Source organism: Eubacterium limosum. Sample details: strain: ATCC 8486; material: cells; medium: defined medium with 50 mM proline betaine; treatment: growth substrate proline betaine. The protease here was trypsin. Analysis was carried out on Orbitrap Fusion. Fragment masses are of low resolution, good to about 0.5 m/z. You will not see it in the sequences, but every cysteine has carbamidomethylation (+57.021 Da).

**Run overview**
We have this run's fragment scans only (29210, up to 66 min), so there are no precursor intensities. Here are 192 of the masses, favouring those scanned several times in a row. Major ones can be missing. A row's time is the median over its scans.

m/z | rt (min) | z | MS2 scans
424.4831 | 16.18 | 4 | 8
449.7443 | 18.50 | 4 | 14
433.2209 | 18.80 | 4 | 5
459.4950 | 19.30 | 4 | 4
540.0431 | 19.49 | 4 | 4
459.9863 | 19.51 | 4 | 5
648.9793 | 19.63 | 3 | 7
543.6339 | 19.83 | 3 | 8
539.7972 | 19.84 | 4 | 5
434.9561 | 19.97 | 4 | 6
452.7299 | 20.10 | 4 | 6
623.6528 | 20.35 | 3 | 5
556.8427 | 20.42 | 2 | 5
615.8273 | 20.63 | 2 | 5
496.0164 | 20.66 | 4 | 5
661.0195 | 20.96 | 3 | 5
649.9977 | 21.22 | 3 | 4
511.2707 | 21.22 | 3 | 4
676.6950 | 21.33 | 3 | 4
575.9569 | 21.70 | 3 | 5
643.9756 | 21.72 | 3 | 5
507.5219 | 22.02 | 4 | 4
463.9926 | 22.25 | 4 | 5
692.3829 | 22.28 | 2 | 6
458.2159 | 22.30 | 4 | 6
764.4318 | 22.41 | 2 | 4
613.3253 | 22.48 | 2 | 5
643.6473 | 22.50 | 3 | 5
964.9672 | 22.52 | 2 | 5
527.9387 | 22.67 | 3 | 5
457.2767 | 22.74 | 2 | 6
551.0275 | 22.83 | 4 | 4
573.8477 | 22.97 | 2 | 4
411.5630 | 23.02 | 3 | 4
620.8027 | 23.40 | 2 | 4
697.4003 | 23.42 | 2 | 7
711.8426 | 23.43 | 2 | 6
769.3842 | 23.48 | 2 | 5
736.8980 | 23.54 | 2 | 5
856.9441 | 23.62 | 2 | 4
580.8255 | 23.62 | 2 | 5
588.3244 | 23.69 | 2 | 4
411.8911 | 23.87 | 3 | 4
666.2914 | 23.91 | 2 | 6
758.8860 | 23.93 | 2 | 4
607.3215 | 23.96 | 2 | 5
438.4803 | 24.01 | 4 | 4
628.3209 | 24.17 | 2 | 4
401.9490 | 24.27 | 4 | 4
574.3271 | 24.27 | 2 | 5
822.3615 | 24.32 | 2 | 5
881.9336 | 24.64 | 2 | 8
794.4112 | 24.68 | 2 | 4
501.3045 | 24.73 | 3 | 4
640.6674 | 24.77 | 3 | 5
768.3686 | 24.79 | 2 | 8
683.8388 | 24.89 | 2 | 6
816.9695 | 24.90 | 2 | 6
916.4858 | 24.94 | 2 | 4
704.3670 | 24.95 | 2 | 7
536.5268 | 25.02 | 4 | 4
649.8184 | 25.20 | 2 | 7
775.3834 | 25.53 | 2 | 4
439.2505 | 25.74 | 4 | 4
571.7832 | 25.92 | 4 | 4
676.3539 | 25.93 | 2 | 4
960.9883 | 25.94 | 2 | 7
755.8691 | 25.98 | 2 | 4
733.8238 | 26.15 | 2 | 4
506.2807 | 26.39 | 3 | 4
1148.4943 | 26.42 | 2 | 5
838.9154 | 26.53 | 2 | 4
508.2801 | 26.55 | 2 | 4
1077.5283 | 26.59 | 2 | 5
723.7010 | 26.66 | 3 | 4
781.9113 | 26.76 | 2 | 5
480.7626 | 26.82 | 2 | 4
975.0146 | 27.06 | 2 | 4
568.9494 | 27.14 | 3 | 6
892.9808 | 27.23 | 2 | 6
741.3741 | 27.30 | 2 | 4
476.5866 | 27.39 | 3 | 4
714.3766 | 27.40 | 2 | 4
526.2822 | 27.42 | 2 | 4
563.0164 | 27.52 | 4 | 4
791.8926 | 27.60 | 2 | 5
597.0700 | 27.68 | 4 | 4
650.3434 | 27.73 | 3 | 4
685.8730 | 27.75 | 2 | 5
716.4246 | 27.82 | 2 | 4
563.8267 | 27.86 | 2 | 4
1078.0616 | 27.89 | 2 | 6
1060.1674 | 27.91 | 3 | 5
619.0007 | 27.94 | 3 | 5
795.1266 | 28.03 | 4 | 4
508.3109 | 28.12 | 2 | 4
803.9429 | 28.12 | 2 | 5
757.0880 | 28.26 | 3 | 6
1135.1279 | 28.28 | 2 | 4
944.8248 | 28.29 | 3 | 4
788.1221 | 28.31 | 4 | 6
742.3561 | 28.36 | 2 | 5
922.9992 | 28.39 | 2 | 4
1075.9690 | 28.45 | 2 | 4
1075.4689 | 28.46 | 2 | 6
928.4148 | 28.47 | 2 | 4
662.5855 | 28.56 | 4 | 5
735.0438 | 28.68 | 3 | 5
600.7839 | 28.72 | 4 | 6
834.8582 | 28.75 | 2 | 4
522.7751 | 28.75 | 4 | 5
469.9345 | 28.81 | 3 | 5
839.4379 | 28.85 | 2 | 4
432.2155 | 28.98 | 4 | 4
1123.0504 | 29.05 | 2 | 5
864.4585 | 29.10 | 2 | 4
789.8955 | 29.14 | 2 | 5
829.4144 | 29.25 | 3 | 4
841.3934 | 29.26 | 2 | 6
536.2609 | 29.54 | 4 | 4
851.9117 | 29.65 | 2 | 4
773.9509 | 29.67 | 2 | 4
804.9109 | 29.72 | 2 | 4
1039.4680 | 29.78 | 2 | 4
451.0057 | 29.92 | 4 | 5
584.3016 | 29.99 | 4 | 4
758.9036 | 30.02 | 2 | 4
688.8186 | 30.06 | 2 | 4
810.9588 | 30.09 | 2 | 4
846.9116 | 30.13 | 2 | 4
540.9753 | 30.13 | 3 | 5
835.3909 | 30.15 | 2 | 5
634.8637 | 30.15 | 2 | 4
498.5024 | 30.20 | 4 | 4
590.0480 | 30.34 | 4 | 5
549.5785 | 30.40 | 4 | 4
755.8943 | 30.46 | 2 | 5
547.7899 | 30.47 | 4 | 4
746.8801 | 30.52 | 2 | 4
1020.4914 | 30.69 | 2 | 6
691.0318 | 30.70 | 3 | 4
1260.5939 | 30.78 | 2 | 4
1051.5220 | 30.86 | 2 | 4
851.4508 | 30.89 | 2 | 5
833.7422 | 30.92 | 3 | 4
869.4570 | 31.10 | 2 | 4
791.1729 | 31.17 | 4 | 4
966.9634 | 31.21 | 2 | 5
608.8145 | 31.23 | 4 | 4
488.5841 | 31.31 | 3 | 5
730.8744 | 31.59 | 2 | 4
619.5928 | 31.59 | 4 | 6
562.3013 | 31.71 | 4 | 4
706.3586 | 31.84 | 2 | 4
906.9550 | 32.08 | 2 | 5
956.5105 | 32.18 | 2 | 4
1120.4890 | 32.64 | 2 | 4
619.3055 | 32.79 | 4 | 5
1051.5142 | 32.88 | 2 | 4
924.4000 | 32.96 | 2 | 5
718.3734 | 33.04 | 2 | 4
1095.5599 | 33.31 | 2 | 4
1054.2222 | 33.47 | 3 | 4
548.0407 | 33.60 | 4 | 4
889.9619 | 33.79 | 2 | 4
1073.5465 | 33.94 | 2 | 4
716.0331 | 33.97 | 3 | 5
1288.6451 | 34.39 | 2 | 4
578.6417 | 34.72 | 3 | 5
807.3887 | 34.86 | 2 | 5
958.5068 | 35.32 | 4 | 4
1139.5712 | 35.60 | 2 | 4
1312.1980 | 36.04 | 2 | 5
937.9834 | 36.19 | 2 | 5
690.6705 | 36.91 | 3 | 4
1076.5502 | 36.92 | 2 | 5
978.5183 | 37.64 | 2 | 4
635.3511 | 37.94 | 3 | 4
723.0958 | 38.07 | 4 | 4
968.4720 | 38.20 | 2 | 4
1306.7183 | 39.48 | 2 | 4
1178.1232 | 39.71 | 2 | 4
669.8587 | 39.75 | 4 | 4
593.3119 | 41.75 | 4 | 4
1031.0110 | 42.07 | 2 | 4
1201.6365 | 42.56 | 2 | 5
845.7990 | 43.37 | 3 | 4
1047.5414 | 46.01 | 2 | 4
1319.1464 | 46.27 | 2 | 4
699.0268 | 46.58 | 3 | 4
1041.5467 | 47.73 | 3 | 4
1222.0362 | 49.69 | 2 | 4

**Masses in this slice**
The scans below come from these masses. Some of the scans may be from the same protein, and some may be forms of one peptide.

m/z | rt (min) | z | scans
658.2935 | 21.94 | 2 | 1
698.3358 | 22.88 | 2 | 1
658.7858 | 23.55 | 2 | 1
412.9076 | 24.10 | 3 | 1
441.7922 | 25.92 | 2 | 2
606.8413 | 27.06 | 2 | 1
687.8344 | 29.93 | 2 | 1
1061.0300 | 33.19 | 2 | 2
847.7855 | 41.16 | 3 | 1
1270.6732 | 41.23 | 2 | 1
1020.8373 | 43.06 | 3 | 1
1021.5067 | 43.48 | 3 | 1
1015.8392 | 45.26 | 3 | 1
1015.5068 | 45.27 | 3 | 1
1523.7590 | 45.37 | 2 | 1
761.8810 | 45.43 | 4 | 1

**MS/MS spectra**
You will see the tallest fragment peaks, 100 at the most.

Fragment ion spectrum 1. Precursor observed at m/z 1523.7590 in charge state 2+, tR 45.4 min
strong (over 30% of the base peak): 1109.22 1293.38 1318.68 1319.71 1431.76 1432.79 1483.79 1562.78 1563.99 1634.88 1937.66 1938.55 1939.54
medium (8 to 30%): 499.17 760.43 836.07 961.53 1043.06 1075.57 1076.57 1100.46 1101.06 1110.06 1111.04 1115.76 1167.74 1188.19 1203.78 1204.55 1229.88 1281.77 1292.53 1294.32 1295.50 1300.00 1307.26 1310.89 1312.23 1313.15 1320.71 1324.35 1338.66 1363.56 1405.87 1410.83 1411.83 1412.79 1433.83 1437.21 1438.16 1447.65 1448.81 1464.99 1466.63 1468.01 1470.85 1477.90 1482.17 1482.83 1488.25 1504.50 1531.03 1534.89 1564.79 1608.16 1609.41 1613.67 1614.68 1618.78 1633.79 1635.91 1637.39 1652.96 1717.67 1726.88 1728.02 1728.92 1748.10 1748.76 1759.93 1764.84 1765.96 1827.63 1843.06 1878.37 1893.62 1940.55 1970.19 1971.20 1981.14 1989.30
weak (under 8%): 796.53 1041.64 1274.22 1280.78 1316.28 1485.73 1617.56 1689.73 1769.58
Hits:
#1 ILGEAQALQDQLMAMIDQDAENFAPLAK selected as M+2, probability 0.85
From: Cyclodeaminase/cyclohydrolase family protein (B2M23_04850, A0AAC9QS79)
Labelled peaks: 1318.68 y12; 1562.78 y14; 1432.79 y13 13C; 1431.76 y13; 1482.83 b14; 1633.79 y15; 1764.84 y16; 1765.96 y16 13C; 1203.78 y11; 1411.83 b13; 1412.79 b13 13C; 1075.57 y10; 1076.57 y10 13C; 1726.88 b16; 760.43 y7; 1167.74 b11; 796.53 b8; 1280.78 b12

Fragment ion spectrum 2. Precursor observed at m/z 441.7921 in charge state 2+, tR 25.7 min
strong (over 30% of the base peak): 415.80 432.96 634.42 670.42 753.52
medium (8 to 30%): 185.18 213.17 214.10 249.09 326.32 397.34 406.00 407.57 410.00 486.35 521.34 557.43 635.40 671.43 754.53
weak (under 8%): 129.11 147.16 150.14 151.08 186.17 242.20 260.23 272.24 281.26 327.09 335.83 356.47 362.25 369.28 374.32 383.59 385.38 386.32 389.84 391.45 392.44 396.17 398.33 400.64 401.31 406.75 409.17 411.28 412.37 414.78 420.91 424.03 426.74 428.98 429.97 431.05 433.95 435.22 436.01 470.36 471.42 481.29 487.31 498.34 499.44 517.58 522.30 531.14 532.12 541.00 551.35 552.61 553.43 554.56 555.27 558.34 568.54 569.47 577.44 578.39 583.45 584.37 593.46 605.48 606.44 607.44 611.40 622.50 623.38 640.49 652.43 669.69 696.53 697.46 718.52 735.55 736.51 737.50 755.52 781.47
Hits:
#1 VILATIPR, probability 0.99
From: HTH deoR-type domain-containing protein (B2M23_16205, A0AAC9QWP6)
Labelled peaks: 432.96 precursor-H2O++; 670.42 y6; 671.43 y6 13C; 213.17 b2; 185.18 a2; 557.43 y5; 486.35 y4; 397.34 b4; 326.32 b3; 385.38 y3; 272.24 y2; 487.31 y4 13C; 558.34 y5 13C; 611.40 b6; 498.34 b5; 652.43 y6-H2O; 386.32 y3 13C; 398.33 b4 13C

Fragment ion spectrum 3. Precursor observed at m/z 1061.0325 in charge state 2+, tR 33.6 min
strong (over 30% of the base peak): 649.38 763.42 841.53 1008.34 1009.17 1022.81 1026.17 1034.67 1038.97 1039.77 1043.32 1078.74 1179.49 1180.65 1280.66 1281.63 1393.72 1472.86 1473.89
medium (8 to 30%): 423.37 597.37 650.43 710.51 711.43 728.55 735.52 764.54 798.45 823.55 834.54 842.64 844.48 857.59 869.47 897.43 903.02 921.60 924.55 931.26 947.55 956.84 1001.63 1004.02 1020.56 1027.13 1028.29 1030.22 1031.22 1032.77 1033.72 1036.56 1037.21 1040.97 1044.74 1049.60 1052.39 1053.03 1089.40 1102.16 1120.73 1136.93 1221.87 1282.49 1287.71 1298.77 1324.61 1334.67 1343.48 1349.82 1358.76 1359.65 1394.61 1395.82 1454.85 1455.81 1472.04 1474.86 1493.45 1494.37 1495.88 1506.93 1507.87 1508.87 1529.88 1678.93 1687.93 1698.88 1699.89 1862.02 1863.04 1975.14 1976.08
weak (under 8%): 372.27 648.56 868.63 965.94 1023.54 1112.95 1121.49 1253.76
Hits:
#1 ISEITALITDDDANPEYIK, probability 0.99
From: HTH deoR-type domain-containing protein (B2M23_16205, A0AAC9QWP6)
Labelled peaks: 649.38 y5; 1472.86 b14; 1280.66 y11; 1281.63 y11 13C; 1473.89 b14 13C; 1179.49 y10; 1393.72 y12; 841.53 b8; 1180.65 y10 13C; 763.42 y6; 728.55 b7; 1358.76 b13; 650.43 y5 13C; 1394.61 y12 13C; 924.55 b9-H2O; 1506.93 y13; 1455.81 b14-NH3; 764.54 y6 13C; 1862.02 b17; 823.55 b8-H2O; 1052.39 precursor-H2O++; 1975.14 b18; 597.37 b6-H2O; 1507.87 y13 13C; 1454.85 b14-H2O; 1976.08 b18 13C; 1698.88 b16; 1678.93 y15; 1359.65 b13 13C; 842.64 b8 13C; 1863.04 b17 13C; 1699.89 b16 13C; 834.54 y7; 710.51 b7-H2O; 1287.71 b12; 423.37 y3

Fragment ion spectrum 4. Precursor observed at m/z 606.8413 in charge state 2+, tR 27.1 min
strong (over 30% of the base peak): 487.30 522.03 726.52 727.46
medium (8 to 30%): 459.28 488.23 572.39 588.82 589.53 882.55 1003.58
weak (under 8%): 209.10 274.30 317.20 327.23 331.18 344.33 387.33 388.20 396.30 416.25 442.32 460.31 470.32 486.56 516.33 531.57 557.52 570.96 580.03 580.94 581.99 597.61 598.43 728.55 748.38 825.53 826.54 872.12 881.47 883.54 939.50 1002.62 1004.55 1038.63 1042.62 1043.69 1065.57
Hits:
#1 VACGVPIEIVR, probability 0.99
From: Cyclodeaminase/cyclohydrolase family protein (B2M23_04850, A0AAC9QS79)
Labelled peaks: 726.52 y6; 487.30 b5; 522.03 y9++; 727.46 y6 13C; 882.55 y8; 459.28 a5; 488.23 b5 13C; 331.18 b3; 388.20 b4; 883.54 y8 13C; 825.53 y7; 557.52 y10++; 1042.62 y9; 1038.63 b10; 939.50 b9; 1043.69 y9 13C; 387.33 y3; 516.33 y4

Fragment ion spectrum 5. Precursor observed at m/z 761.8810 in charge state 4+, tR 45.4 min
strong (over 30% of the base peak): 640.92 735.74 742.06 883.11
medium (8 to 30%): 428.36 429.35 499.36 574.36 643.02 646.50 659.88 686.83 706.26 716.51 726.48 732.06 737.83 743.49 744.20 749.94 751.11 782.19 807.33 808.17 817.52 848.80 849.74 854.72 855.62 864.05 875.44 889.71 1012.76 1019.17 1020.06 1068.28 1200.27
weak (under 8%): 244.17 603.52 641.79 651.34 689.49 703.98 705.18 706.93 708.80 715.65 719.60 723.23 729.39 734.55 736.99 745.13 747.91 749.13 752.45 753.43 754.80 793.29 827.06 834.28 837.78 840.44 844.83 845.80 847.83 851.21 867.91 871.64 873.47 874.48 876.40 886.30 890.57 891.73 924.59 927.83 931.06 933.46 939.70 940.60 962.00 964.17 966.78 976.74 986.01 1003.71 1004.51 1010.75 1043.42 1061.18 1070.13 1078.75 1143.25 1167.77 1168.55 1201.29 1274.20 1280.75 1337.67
Hits:
#1 ILGEAQALQDQLMAMIDQDAENFAPLAK, probability 0.90
From: Cyclodeaminase/cyclohydrolase family protein (B2M23_04850, A0AAC9QS79)
Labelled peaks: 742.06 b14++; 640.92 b12++; 883.11 y16++; 716.51 y13++; 428.36 y4; 499.36 y5; 817.52 y15++; 864.05 b16++; 743.49 y7-NH3; 782.19 y14++; 807.33 b15++; 1200.27 b22++; 659.88 y12++; 429.35 y4 13C; 889.71 y8; 646.50 y6; 1003.71 y18++; 939.70 y17++; 1280.75 b12; 924.59 b9; 1061.18 y19++; 890.57 y8 13C

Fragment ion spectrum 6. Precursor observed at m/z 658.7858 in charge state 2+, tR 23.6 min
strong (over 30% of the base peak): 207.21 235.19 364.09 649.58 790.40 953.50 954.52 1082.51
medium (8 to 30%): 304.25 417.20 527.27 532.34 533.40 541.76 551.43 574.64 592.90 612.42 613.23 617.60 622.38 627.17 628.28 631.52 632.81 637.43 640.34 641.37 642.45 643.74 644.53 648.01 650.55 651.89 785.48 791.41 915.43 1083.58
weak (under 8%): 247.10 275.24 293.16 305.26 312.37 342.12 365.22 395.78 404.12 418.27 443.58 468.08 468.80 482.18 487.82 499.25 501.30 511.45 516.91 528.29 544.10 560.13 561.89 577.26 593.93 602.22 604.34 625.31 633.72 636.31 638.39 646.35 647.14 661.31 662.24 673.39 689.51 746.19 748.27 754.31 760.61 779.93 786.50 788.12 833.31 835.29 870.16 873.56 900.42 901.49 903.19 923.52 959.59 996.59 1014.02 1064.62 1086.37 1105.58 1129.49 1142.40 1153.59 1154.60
Hits:
#1 YAEYEEDIQ[Deamidated]R, probability 0.99
From: Cyclodeaminase/cyclohydrolase family protein (B2M23_04850, A0AAC9QS79)
Labelled peaks: 953.50 y7; 790.40 y6; 1082.51 y8; 954.52 y7 13C; 364.09 b3; 235.19 b2; 649.58 precursor-H2O++; 207.21 a2; 532.34 y4; 1083.58 y8 13C; 417.20 y3; 304.25 y2; 527.27 b4; 791.41 y6 13C; 533.40 y4 13C; 541.76 y8++; 785.48 b6; 900.42 b7; 661.31 y5; 499.25 a4; 1153.59 y9; 365.22 b3 13C; 528.29 b4 13C; 418.27 y3 13C; 786.50 b6 13C; 901.49 b7 13C

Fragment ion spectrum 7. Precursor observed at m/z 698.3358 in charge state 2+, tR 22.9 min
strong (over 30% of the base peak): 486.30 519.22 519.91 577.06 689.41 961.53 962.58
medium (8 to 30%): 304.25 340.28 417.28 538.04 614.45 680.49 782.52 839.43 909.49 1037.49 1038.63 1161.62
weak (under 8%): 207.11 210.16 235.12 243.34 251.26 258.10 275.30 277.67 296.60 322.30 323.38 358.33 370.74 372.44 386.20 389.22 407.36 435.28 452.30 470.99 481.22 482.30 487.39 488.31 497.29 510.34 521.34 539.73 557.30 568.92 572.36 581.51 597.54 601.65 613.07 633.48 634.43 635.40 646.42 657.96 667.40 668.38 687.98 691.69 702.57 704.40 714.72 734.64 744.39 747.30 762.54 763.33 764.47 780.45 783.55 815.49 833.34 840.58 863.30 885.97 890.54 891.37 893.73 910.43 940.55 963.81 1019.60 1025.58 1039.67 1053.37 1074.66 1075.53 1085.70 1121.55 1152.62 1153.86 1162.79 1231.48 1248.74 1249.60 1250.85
Hits:
#1 AYSLPTETEEQK, probability 0.99
From: Cyclodeaminase/cyclohydrolase family protein (B2M23_04850, A0AAC9QS79)
Labelled peaks: 961.53 y8; 689.41 precursor-H2O++; 962.58 y8 13C; 417.28 b4-H2O; 538.04 y9++; 304.25 b3-H2O; 1161.62 y10; 763.33 y6; 322.30 b3; 435.28 b4; 207.11 a2; 762.54 b7; 1162.79 y10 13C; 744.39 b7-H2O; 275.30 y2; 235.12 b2; 764.47 y6 13C; 1074.66 y9; 634.43 y5; 258.10 y2-NH3; 633.48 b6; 1249.60 b11; 1121.55 b10

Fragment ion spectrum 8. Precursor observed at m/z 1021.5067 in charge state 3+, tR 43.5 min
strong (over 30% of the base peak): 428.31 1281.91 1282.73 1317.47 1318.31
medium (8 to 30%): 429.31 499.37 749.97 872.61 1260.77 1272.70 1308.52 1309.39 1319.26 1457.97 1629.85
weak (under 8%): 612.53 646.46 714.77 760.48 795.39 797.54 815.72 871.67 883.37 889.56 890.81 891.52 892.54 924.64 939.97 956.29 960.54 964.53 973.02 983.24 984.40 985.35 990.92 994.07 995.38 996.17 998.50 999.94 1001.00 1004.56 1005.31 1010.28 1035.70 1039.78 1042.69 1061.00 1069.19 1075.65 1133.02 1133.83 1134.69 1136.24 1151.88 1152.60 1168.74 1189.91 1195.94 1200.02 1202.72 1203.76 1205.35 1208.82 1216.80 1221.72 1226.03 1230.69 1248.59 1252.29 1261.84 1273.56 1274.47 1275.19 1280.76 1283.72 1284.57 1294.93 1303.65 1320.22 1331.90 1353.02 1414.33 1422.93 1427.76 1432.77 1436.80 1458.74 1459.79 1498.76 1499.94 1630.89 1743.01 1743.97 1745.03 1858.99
Hits:
#1 ILGEAQALQDQLM[Oxidation]AMIDQDAENFAPLAK selected as M+2, probability 0.85
#2 ILGEAQALQDQLM[Oxidation]AMIDQ[Deamidated]DAENFAPLAK selected as M+1, probability 0.10
Deamidation and a 13C precursor both add about 1 Da.
From: Cyclodeaminase/cyclohydrolase family protein (B2M23_04850, A0AAC9QS79)
Labelled peaks (best match): 1317.47 b24++; 1281.91 b23++; 428.31 y4; 1308.52 b24-H2O++ or b24-NH3++; 429.31 y4 13C; 499.37 y5; 1457.97 b27++; 1272.70 b23-H2O++; 1629.85 b15; 749.97 b14++; 760.48 y7; 1630.89 b15 13C; 1743.97 b16 13C; 1743.01 b16; 1280.76 b12; 960.54 y9; 1133.02 y20++; 1498.76 b14; 924.64 b9; 889.56 y8; 1075.65 y10; 646.46 y6; 1427.76 b13; 1069.19 y19++; 1499.94 b14 13C

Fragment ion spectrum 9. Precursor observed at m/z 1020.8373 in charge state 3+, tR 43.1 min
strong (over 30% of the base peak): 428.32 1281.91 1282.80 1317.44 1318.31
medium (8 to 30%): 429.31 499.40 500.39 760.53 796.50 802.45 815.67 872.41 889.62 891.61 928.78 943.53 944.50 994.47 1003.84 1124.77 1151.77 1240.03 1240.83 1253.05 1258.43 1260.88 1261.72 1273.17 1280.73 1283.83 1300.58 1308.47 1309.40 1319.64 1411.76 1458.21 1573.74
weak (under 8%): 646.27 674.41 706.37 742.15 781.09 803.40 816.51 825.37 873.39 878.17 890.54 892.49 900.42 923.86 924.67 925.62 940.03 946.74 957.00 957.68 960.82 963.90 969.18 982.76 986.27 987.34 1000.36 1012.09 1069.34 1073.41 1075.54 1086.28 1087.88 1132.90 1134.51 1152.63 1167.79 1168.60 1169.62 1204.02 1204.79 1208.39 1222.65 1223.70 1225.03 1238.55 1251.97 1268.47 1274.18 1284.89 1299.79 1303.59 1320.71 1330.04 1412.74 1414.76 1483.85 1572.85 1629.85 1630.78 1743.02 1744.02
Against scan 5, this peptide measures about 16.00 Da heavier. The peaks in common include scan 5's b12, y4, y5 and y8. Moved by the same mass, divided by the ion's charge: that scan's b15++ to 815.67, y15++ to 825.37.
Hits:
#1 ILGEAQALQDQLMAM[Oxidation]IDQDAENFAPLAK, probability 0.98
From: Cyclodeaminase/cyclohydrolase family protein (B2M23_04850, A0AAC9QS79)
Labelled peaks: 1317.44 b24++; 1281.91 b23++; 428.32 y4; 943.53 y9-NH3; 499.40 y5; 1411.76 b13; 815.67 b15++; 429.31 y4 13C; 944.50 y9-NH3 13C; 760.53 y7; 1280.73 b12; 796.50 b8; 1300.58 y12-H2O; 872.41 y8-NH3 or b16++; 889.62 y8; 825.37 y15++; 1412.74 b13 13C; 1225.03 y22++; 1075.54 y10; 1414.76 y13-NH3; 1629.85 b15; 890.54 y8 13C; 1167.79 b11; 1168.60 b11 13C; 1630.78 b15 13C; 1743.02 b16; 1744.02 b16 13C

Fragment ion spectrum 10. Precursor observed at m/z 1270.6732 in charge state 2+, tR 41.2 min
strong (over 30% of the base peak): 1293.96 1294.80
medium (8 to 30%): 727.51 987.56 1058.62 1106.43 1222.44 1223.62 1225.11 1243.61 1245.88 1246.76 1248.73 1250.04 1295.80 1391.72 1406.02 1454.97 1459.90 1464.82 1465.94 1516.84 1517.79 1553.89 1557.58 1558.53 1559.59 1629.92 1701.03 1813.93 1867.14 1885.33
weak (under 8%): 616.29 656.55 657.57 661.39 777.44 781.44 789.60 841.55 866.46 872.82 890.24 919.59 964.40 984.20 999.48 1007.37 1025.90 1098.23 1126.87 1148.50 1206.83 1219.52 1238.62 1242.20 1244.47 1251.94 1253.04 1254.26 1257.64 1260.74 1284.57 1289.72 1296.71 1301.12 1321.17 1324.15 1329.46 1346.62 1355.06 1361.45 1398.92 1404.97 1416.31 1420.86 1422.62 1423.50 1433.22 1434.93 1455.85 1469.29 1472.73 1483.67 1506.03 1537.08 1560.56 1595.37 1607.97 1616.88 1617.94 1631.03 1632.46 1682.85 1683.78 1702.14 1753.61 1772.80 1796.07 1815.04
Hits:
#1 LINDGDVLALGGGSTVAEMAPWLLK, probability 0.90
From: HTH deoR-type domain-containing protein (B2M23_16205, A0AAC9QWP6)
Labelled peaks: 1516.84 y15; 1517.79 y15 13C; 1058.62 y9; 1813.93 b19; 1459.90 y14; 1629.92 y16; 987.56 y8; 1553.89 b17; 1701.03 y17; 1464.82 b16-H2O; 1465.94 b16-H2O 13C; 727.51 y6 or b7; 1815.04 b19 13C; 1631.03 y16 13C; 1702.14 y17 13C; 841.55 y7-NH3; 656.55 y5

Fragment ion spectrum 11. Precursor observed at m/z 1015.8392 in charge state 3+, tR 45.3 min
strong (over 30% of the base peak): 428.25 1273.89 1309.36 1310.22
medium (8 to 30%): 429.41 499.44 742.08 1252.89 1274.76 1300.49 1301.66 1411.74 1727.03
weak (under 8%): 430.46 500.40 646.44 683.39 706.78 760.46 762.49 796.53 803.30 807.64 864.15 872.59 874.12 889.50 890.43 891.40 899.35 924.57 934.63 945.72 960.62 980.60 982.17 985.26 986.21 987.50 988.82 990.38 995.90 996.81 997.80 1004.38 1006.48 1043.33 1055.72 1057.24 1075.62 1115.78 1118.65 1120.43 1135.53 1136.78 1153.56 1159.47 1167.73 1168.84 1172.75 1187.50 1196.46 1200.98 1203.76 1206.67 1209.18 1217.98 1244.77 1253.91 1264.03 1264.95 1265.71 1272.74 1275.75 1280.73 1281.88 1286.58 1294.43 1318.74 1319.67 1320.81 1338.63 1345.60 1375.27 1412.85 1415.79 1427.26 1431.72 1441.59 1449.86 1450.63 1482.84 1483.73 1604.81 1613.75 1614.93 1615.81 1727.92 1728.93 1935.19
Hits:
#1 ILGEAQALQDQLMAMIDQDAENFAPLAK selected as M+1, probability 0.95
From: Cyclodeaminase/cyclohydrolase family protein (B2M23_04850, A0AAC9QS79)
Labelled peaks: 1309.36 b24++; 1273.89 b23++; 428.25 y4; 1300.49 b24-H2O++ or y12-H2O; 1252.89 a12; 742.08 b14++; 1411.74 b13; 429.41 y4 13C; 1727.03 b16; 499.44 y5; 1449.86 b27++; 760.46 y7; 1727.92 b16 13C; 1318.74 y12; 1482.84 b14; 1412.85 b13 13C; 1614.93 b15 13C; 1613.75 b15; 1280.73 b12; 1483.73 b14 13C; 1281.88 b12 13C; 1075.62 y10; 960.62 y9; 683.39 b7; 646.44 y6; 796.53 b8; 889.50 y8; 1319.67 y12 13C; 1203.76 y11; 1167.73 b11; 500.40 y5 13C; 890.43 y8 13C; 924.57 b9; 1431.72 y13

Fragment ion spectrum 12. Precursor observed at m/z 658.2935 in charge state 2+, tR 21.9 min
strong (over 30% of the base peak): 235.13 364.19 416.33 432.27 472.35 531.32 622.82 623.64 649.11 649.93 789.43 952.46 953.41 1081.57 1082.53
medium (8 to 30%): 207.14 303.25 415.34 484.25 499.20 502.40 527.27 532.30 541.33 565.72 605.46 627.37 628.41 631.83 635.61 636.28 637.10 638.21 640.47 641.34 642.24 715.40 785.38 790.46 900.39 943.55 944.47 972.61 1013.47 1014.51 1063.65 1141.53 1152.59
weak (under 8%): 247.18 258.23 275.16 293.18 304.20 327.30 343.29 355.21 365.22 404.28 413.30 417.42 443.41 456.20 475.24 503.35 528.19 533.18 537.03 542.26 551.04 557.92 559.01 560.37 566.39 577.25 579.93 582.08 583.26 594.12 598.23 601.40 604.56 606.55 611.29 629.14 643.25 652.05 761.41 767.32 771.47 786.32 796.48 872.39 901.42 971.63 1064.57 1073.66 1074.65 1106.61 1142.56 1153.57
Compared with scan 6, the neutral mass is about 0.98 Da lighter. Shared peaks include that scan's b2, b3, b4, b6, b7 and y8++.
Hits:
#1 YAEYEEDIQR, probability 0.99
From: Cyclodeaminase/cyclohydrolase family protein (B2M23_04850, A0AAC9QS79)
Labelled peaks: 952.46 y7; 789.43 y6; 1081.57 y8; 649.11 precursor-H2O++; 953.41 y7 13C; 531.32 y4; 364.19 b3; 416.33 y3; 235.13 b2; 1082.53 y8 13C; 527.27 b4; 207.14 a2; 303.25 y2; 790.46 y6 13C; 541.33 y8++; 532.30 y4 13C; 1141.53 b9; 1013.47 b8; 900.39 b7; 499.20 a4; 785.38 b6; 1152.59 y9; 1014.51 b8 13C; 901.42 b7 13C; 1142.56 b9 13C; 417.42 y3 13C; 528.19 b4 13C; 786.32 b6 13C; 365.22 b3 13C; 1153.57 y9 13C; 767.32 b6-H2O; 872.39 a7; 771.47 y6-H2O

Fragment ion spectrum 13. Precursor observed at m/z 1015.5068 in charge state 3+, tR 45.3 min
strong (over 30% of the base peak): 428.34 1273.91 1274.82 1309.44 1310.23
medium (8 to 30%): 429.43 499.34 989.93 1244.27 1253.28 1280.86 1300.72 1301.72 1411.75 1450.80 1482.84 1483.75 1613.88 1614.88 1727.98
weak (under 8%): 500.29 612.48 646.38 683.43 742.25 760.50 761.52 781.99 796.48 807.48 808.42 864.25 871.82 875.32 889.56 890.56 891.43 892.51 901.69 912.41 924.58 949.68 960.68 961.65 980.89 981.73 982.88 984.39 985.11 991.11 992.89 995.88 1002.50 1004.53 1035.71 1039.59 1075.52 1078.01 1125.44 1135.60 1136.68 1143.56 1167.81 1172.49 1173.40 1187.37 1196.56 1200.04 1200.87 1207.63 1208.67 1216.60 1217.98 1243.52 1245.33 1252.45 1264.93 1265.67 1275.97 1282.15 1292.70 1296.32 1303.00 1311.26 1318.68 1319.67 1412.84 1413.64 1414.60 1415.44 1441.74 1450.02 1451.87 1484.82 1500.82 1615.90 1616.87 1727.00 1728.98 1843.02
The same neutral mass as scan 5, at another charge and at about the same time. Recurring here: scan 5's b9, b12, b15++, y4, y5, y6, y8 and y14++.
Hits:
#1 ILGEAQALQDQLMAMIDQDAENFAPLAK, probability 0.98
From: Cyclodeaminase/cyclohydrolase family protein (B2M23_04850, A0AAC9QS79)
Labelled peaks: 1309.44 b24++; 428.34 y4; 1273.91 b23++; 429.43 y4 13C; 499.34 y5; 1613.88 b15; 1411.75 b13; 1482.84 b14; 1280.86 b12; 1483.75 b14 13C; 1614.88 b15 13C; 807.48 b15++; 1318.68 y12; 760.50 y7; 1727.00 b16; 1412.84 b13 13C; 889.56 y8; 924.58 b9; 1075.52 y10; 646.38 y6; 796.48 b8; 500.29 y5 13C; 960.68 y9; 683.43 b7; 1039.59 b10; 612.48 b6; 781.99 y14++; 890.56 y8 13C

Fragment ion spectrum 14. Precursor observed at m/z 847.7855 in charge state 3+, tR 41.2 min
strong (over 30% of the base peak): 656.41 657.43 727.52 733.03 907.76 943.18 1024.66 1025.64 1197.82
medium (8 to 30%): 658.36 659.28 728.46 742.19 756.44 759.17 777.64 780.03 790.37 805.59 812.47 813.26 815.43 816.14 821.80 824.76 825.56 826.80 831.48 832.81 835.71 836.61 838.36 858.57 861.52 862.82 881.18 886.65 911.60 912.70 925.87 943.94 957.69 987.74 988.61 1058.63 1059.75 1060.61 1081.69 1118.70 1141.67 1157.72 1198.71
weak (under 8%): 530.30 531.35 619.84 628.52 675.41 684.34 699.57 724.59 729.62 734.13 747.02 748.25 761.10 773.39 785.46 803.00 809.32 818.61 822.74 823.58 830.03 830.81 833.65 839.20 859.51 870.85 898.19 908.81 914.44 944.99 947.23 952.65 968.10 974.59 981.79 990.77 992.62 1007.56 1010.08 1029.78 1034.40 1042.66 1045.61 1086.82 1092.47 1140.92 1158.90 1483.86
Hits:
#1 LINDGDVLALGGGSTVAEMAPWLLK selected as M+1, probability 0.85
From: HTH deoR-type domain-containing protein (B2M23_16205, A0AAC9QWP6)
Labelled peaks: 656.41 y5; 943.18 b20++; 727.52 y6; 907.76 y18++ or b19++; 733.03 b16-H2O++; 657.43 y5 13C; 1024.66 b10; 1197.82 b24++; 777.64 b17++; 1058.63 y9; 728.46 y6 13C; 911.60 b9; 815.43 y16++; 1059.75 y9 13C; 987.74 y8; 759.17 y15++; 1157.72 y10; 858.57 y7; 742.19 b16++; 988.61 y8 13C; 1081.69 b11; 823.58 b8-NH3; 1158.90 y10 13C; 859.51 y7 13C; 628.52 b6

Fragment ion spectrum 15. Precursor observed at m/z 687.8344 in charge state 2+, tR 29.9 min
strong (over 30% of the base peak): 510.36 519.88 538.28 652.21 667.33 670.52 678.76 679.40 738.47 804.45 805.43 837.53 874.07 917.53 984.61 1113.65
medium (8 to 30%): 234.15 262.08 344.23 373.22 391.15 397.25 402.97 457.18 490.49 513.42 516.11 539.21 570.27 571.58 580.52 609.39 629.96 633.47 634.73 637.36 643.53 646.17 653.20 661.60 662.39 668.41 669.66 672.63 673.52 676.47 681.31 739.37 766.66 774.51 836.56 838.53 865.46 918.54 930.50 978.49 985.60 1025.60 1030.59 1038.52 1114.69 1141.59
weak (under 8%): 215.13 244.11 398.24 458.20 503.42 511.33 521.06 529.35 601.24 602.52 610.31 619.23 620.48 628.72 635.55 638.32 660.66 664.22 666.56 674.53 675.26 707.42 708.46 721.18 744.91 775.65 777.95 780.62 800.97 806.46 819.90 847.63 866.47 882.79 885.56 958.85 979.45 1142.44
Hits:
#1 CTEFVEVLYSK, probability 0.99
From: Cyclodeaminase/cyclohydrolase family protein (B2M23_04850, A0AAC9QS79)
Labelled peaks: 678.76 precursor-H2O++; 738.47 y6; 1113.65 y9; 984.61 y8; 837.53 y7; 538.28 b4; 510.36 y4; 397.25 y3; 978.49 b8; 985.60 y8 13C; 1114.69 y9 13C; 609.39 y5; 391.15 b3; 865.46 b7; 739.37 y6 13C; 838.53 y7 13C; 637.36 b5; 1141.59 b9; 539.21 b4 13C; 262.08 b2; 373.22 b3-H2O; 234.15 a2 or y2; 610.31 y5 13C; 511.33 y4 13C; 398.24 y3 13C; 979.45 b8 13C; 638.32 b5 13C; 244.11 b2-H2O; 866.47 b7 13C; 619.23 b5-H2O; 1142.44 b9 13C

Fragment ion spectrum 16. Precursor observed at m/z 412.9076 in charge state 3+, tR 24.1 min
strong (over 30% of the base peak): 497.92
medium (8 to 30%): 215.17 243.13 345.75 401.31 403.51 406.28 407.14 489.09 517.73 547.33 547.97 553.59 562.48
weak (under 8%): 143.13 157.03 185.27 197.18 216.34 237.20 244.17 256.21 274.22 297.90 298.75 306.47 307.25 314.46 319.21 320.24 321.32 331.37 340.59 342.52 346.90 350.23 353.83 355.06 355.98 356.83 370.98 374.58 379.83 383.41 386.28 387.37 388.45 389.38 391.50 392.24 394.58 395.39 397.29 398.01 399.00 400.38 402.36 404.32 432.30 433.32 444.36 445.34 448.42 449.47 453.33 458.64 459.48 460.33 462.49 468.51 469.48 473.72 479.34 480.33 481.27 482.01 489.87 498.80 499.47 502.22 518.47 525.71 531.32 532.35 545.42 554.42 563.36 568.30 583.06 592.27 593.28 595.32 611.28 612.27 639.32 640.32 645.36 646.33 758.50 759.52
Hits:
#1 LEVHINSGIVR, probability 0.99
From: HTH deoR-type domain-containing protein (B2M23_16205, A0AAC9QWP6)
Labelled peaks: 497.92 y9++; 407.14 precursor-H2O+++; 562.48 y10++; 243.13 b2; 553.59 y10-H2O++; 215.17 a2; 531.32 y5; 274.22 y2; 444.36 y4; 387.37 y3; 645.36 y6; 479.34 b4; 758.50 y7; 759.52 y7 13C; 532.35 y5 13C; 480.33 b4 13C; 445.34 y4 13C; 646.33 y6 13C

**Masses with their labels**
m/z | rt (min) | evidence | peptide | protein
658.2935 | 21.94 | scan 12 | YAEYEEDIQR | Cyclodeaminase/cyclohydrolase family protein (A0AAC9QS79)
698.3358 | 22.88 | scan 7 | AYSLPTETEEQK | Cyclodeaminase/cyclohydrolase family protein (A0AAC9QS79)
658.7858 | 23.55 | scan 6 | YAEYEEDIQ[Deamidated]R | Cyclodeaminase/cyclohydrolase family protein (A0AAC9QS79)
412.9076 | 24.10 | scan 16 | LEVHINSGIVR | HTH deoR-type domain-containing protein (A0AAC9QWP6)
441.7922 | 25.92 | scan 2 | VILATIPR | HTH deoR-type domain-containing protein (A0AAC9QWP6)
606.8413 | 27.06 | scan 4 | VACGVPIEIVR | Cyclodeaminase/cyclohydrolase family protein (A0AAC9QS79)
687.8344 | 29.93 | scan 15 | CTEFVEVLYSK | Cyclodeaminase/cyclohydrolase family protein (A0AAC9QS79)
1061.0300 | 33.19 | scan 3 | ISEITALITDDDANPEYIK | HTH deoR-type domain-containing protein (A0AAC9QWP6)
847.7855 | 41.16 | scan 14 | LINDGDVLALGGGSTVAEMAPWLLK selected as M+1 | HTH deoR-type domain-containing protein (A0AAC9QWP6)
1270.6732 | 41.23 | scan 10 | LINDGDVLALGGGSTVAEMAPWLLK | HTH deoR-type domain-containing protein (A0AAC9QWP6)
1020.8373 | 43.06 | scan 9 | ILGEAQALQDQLMAM[Oxidation]IDQDAENFAPLAK | Cyclodeaminase/cyclohydrolase family protein (A0AAC9QS79)
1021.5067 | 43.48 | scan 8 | ILGEAQALQDQLM[Oxidation]AMIDQDAENFAPLAK selected as M+2 | Cyclodeaminase/cyclohydrolase family protein (A0AAC9QS79)
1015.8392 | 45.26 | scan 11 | ILGEAQALQDQLMAMIDQDAENFAPLAK selected as M+1 | Cyclodeaminase/cyclohydrolase family protein (A0AAC9QS79)
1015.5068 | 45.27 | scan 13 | ILGEAQALQDQLMAMIDQDAENFAPLAK | Cyclodeaminase/cyclohydrolase family protein (A0AAC9QS79)
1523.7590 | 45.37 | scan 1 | ILGEAQALQDQLMAMIDQDAENFAPLAK selected as M+2 | Cyclodeaminase/cyclohydrolase family protein (A0AAC9QS79)
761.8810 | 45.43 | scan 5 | ILGEAQALQDQLMAMIDQDAENFAPLAK | Cyclodeaminase/cyclohydrolase family protein (A0AAC9QS79)

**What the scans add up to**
- Scans 1, 4, 5, 6, 7, 8, 9, 11, 12, 13 and 15: 5 peptides of Cyclodeaminase/cyclohydrolase family protein (B2M23_04850, A0AAC9QS79). These scans cover residues 8-18, 52-101 and 114-124 of its 209 residues.
- Scans 2, 3, 10, 14 and 16: 4 peptides of HTH deoR-type domain-containing protein (B2M23_16205, A0AAC9QWP6). These scans cover residues 92-116, 139-149, 226-244 and 253-260 of its 284 residues.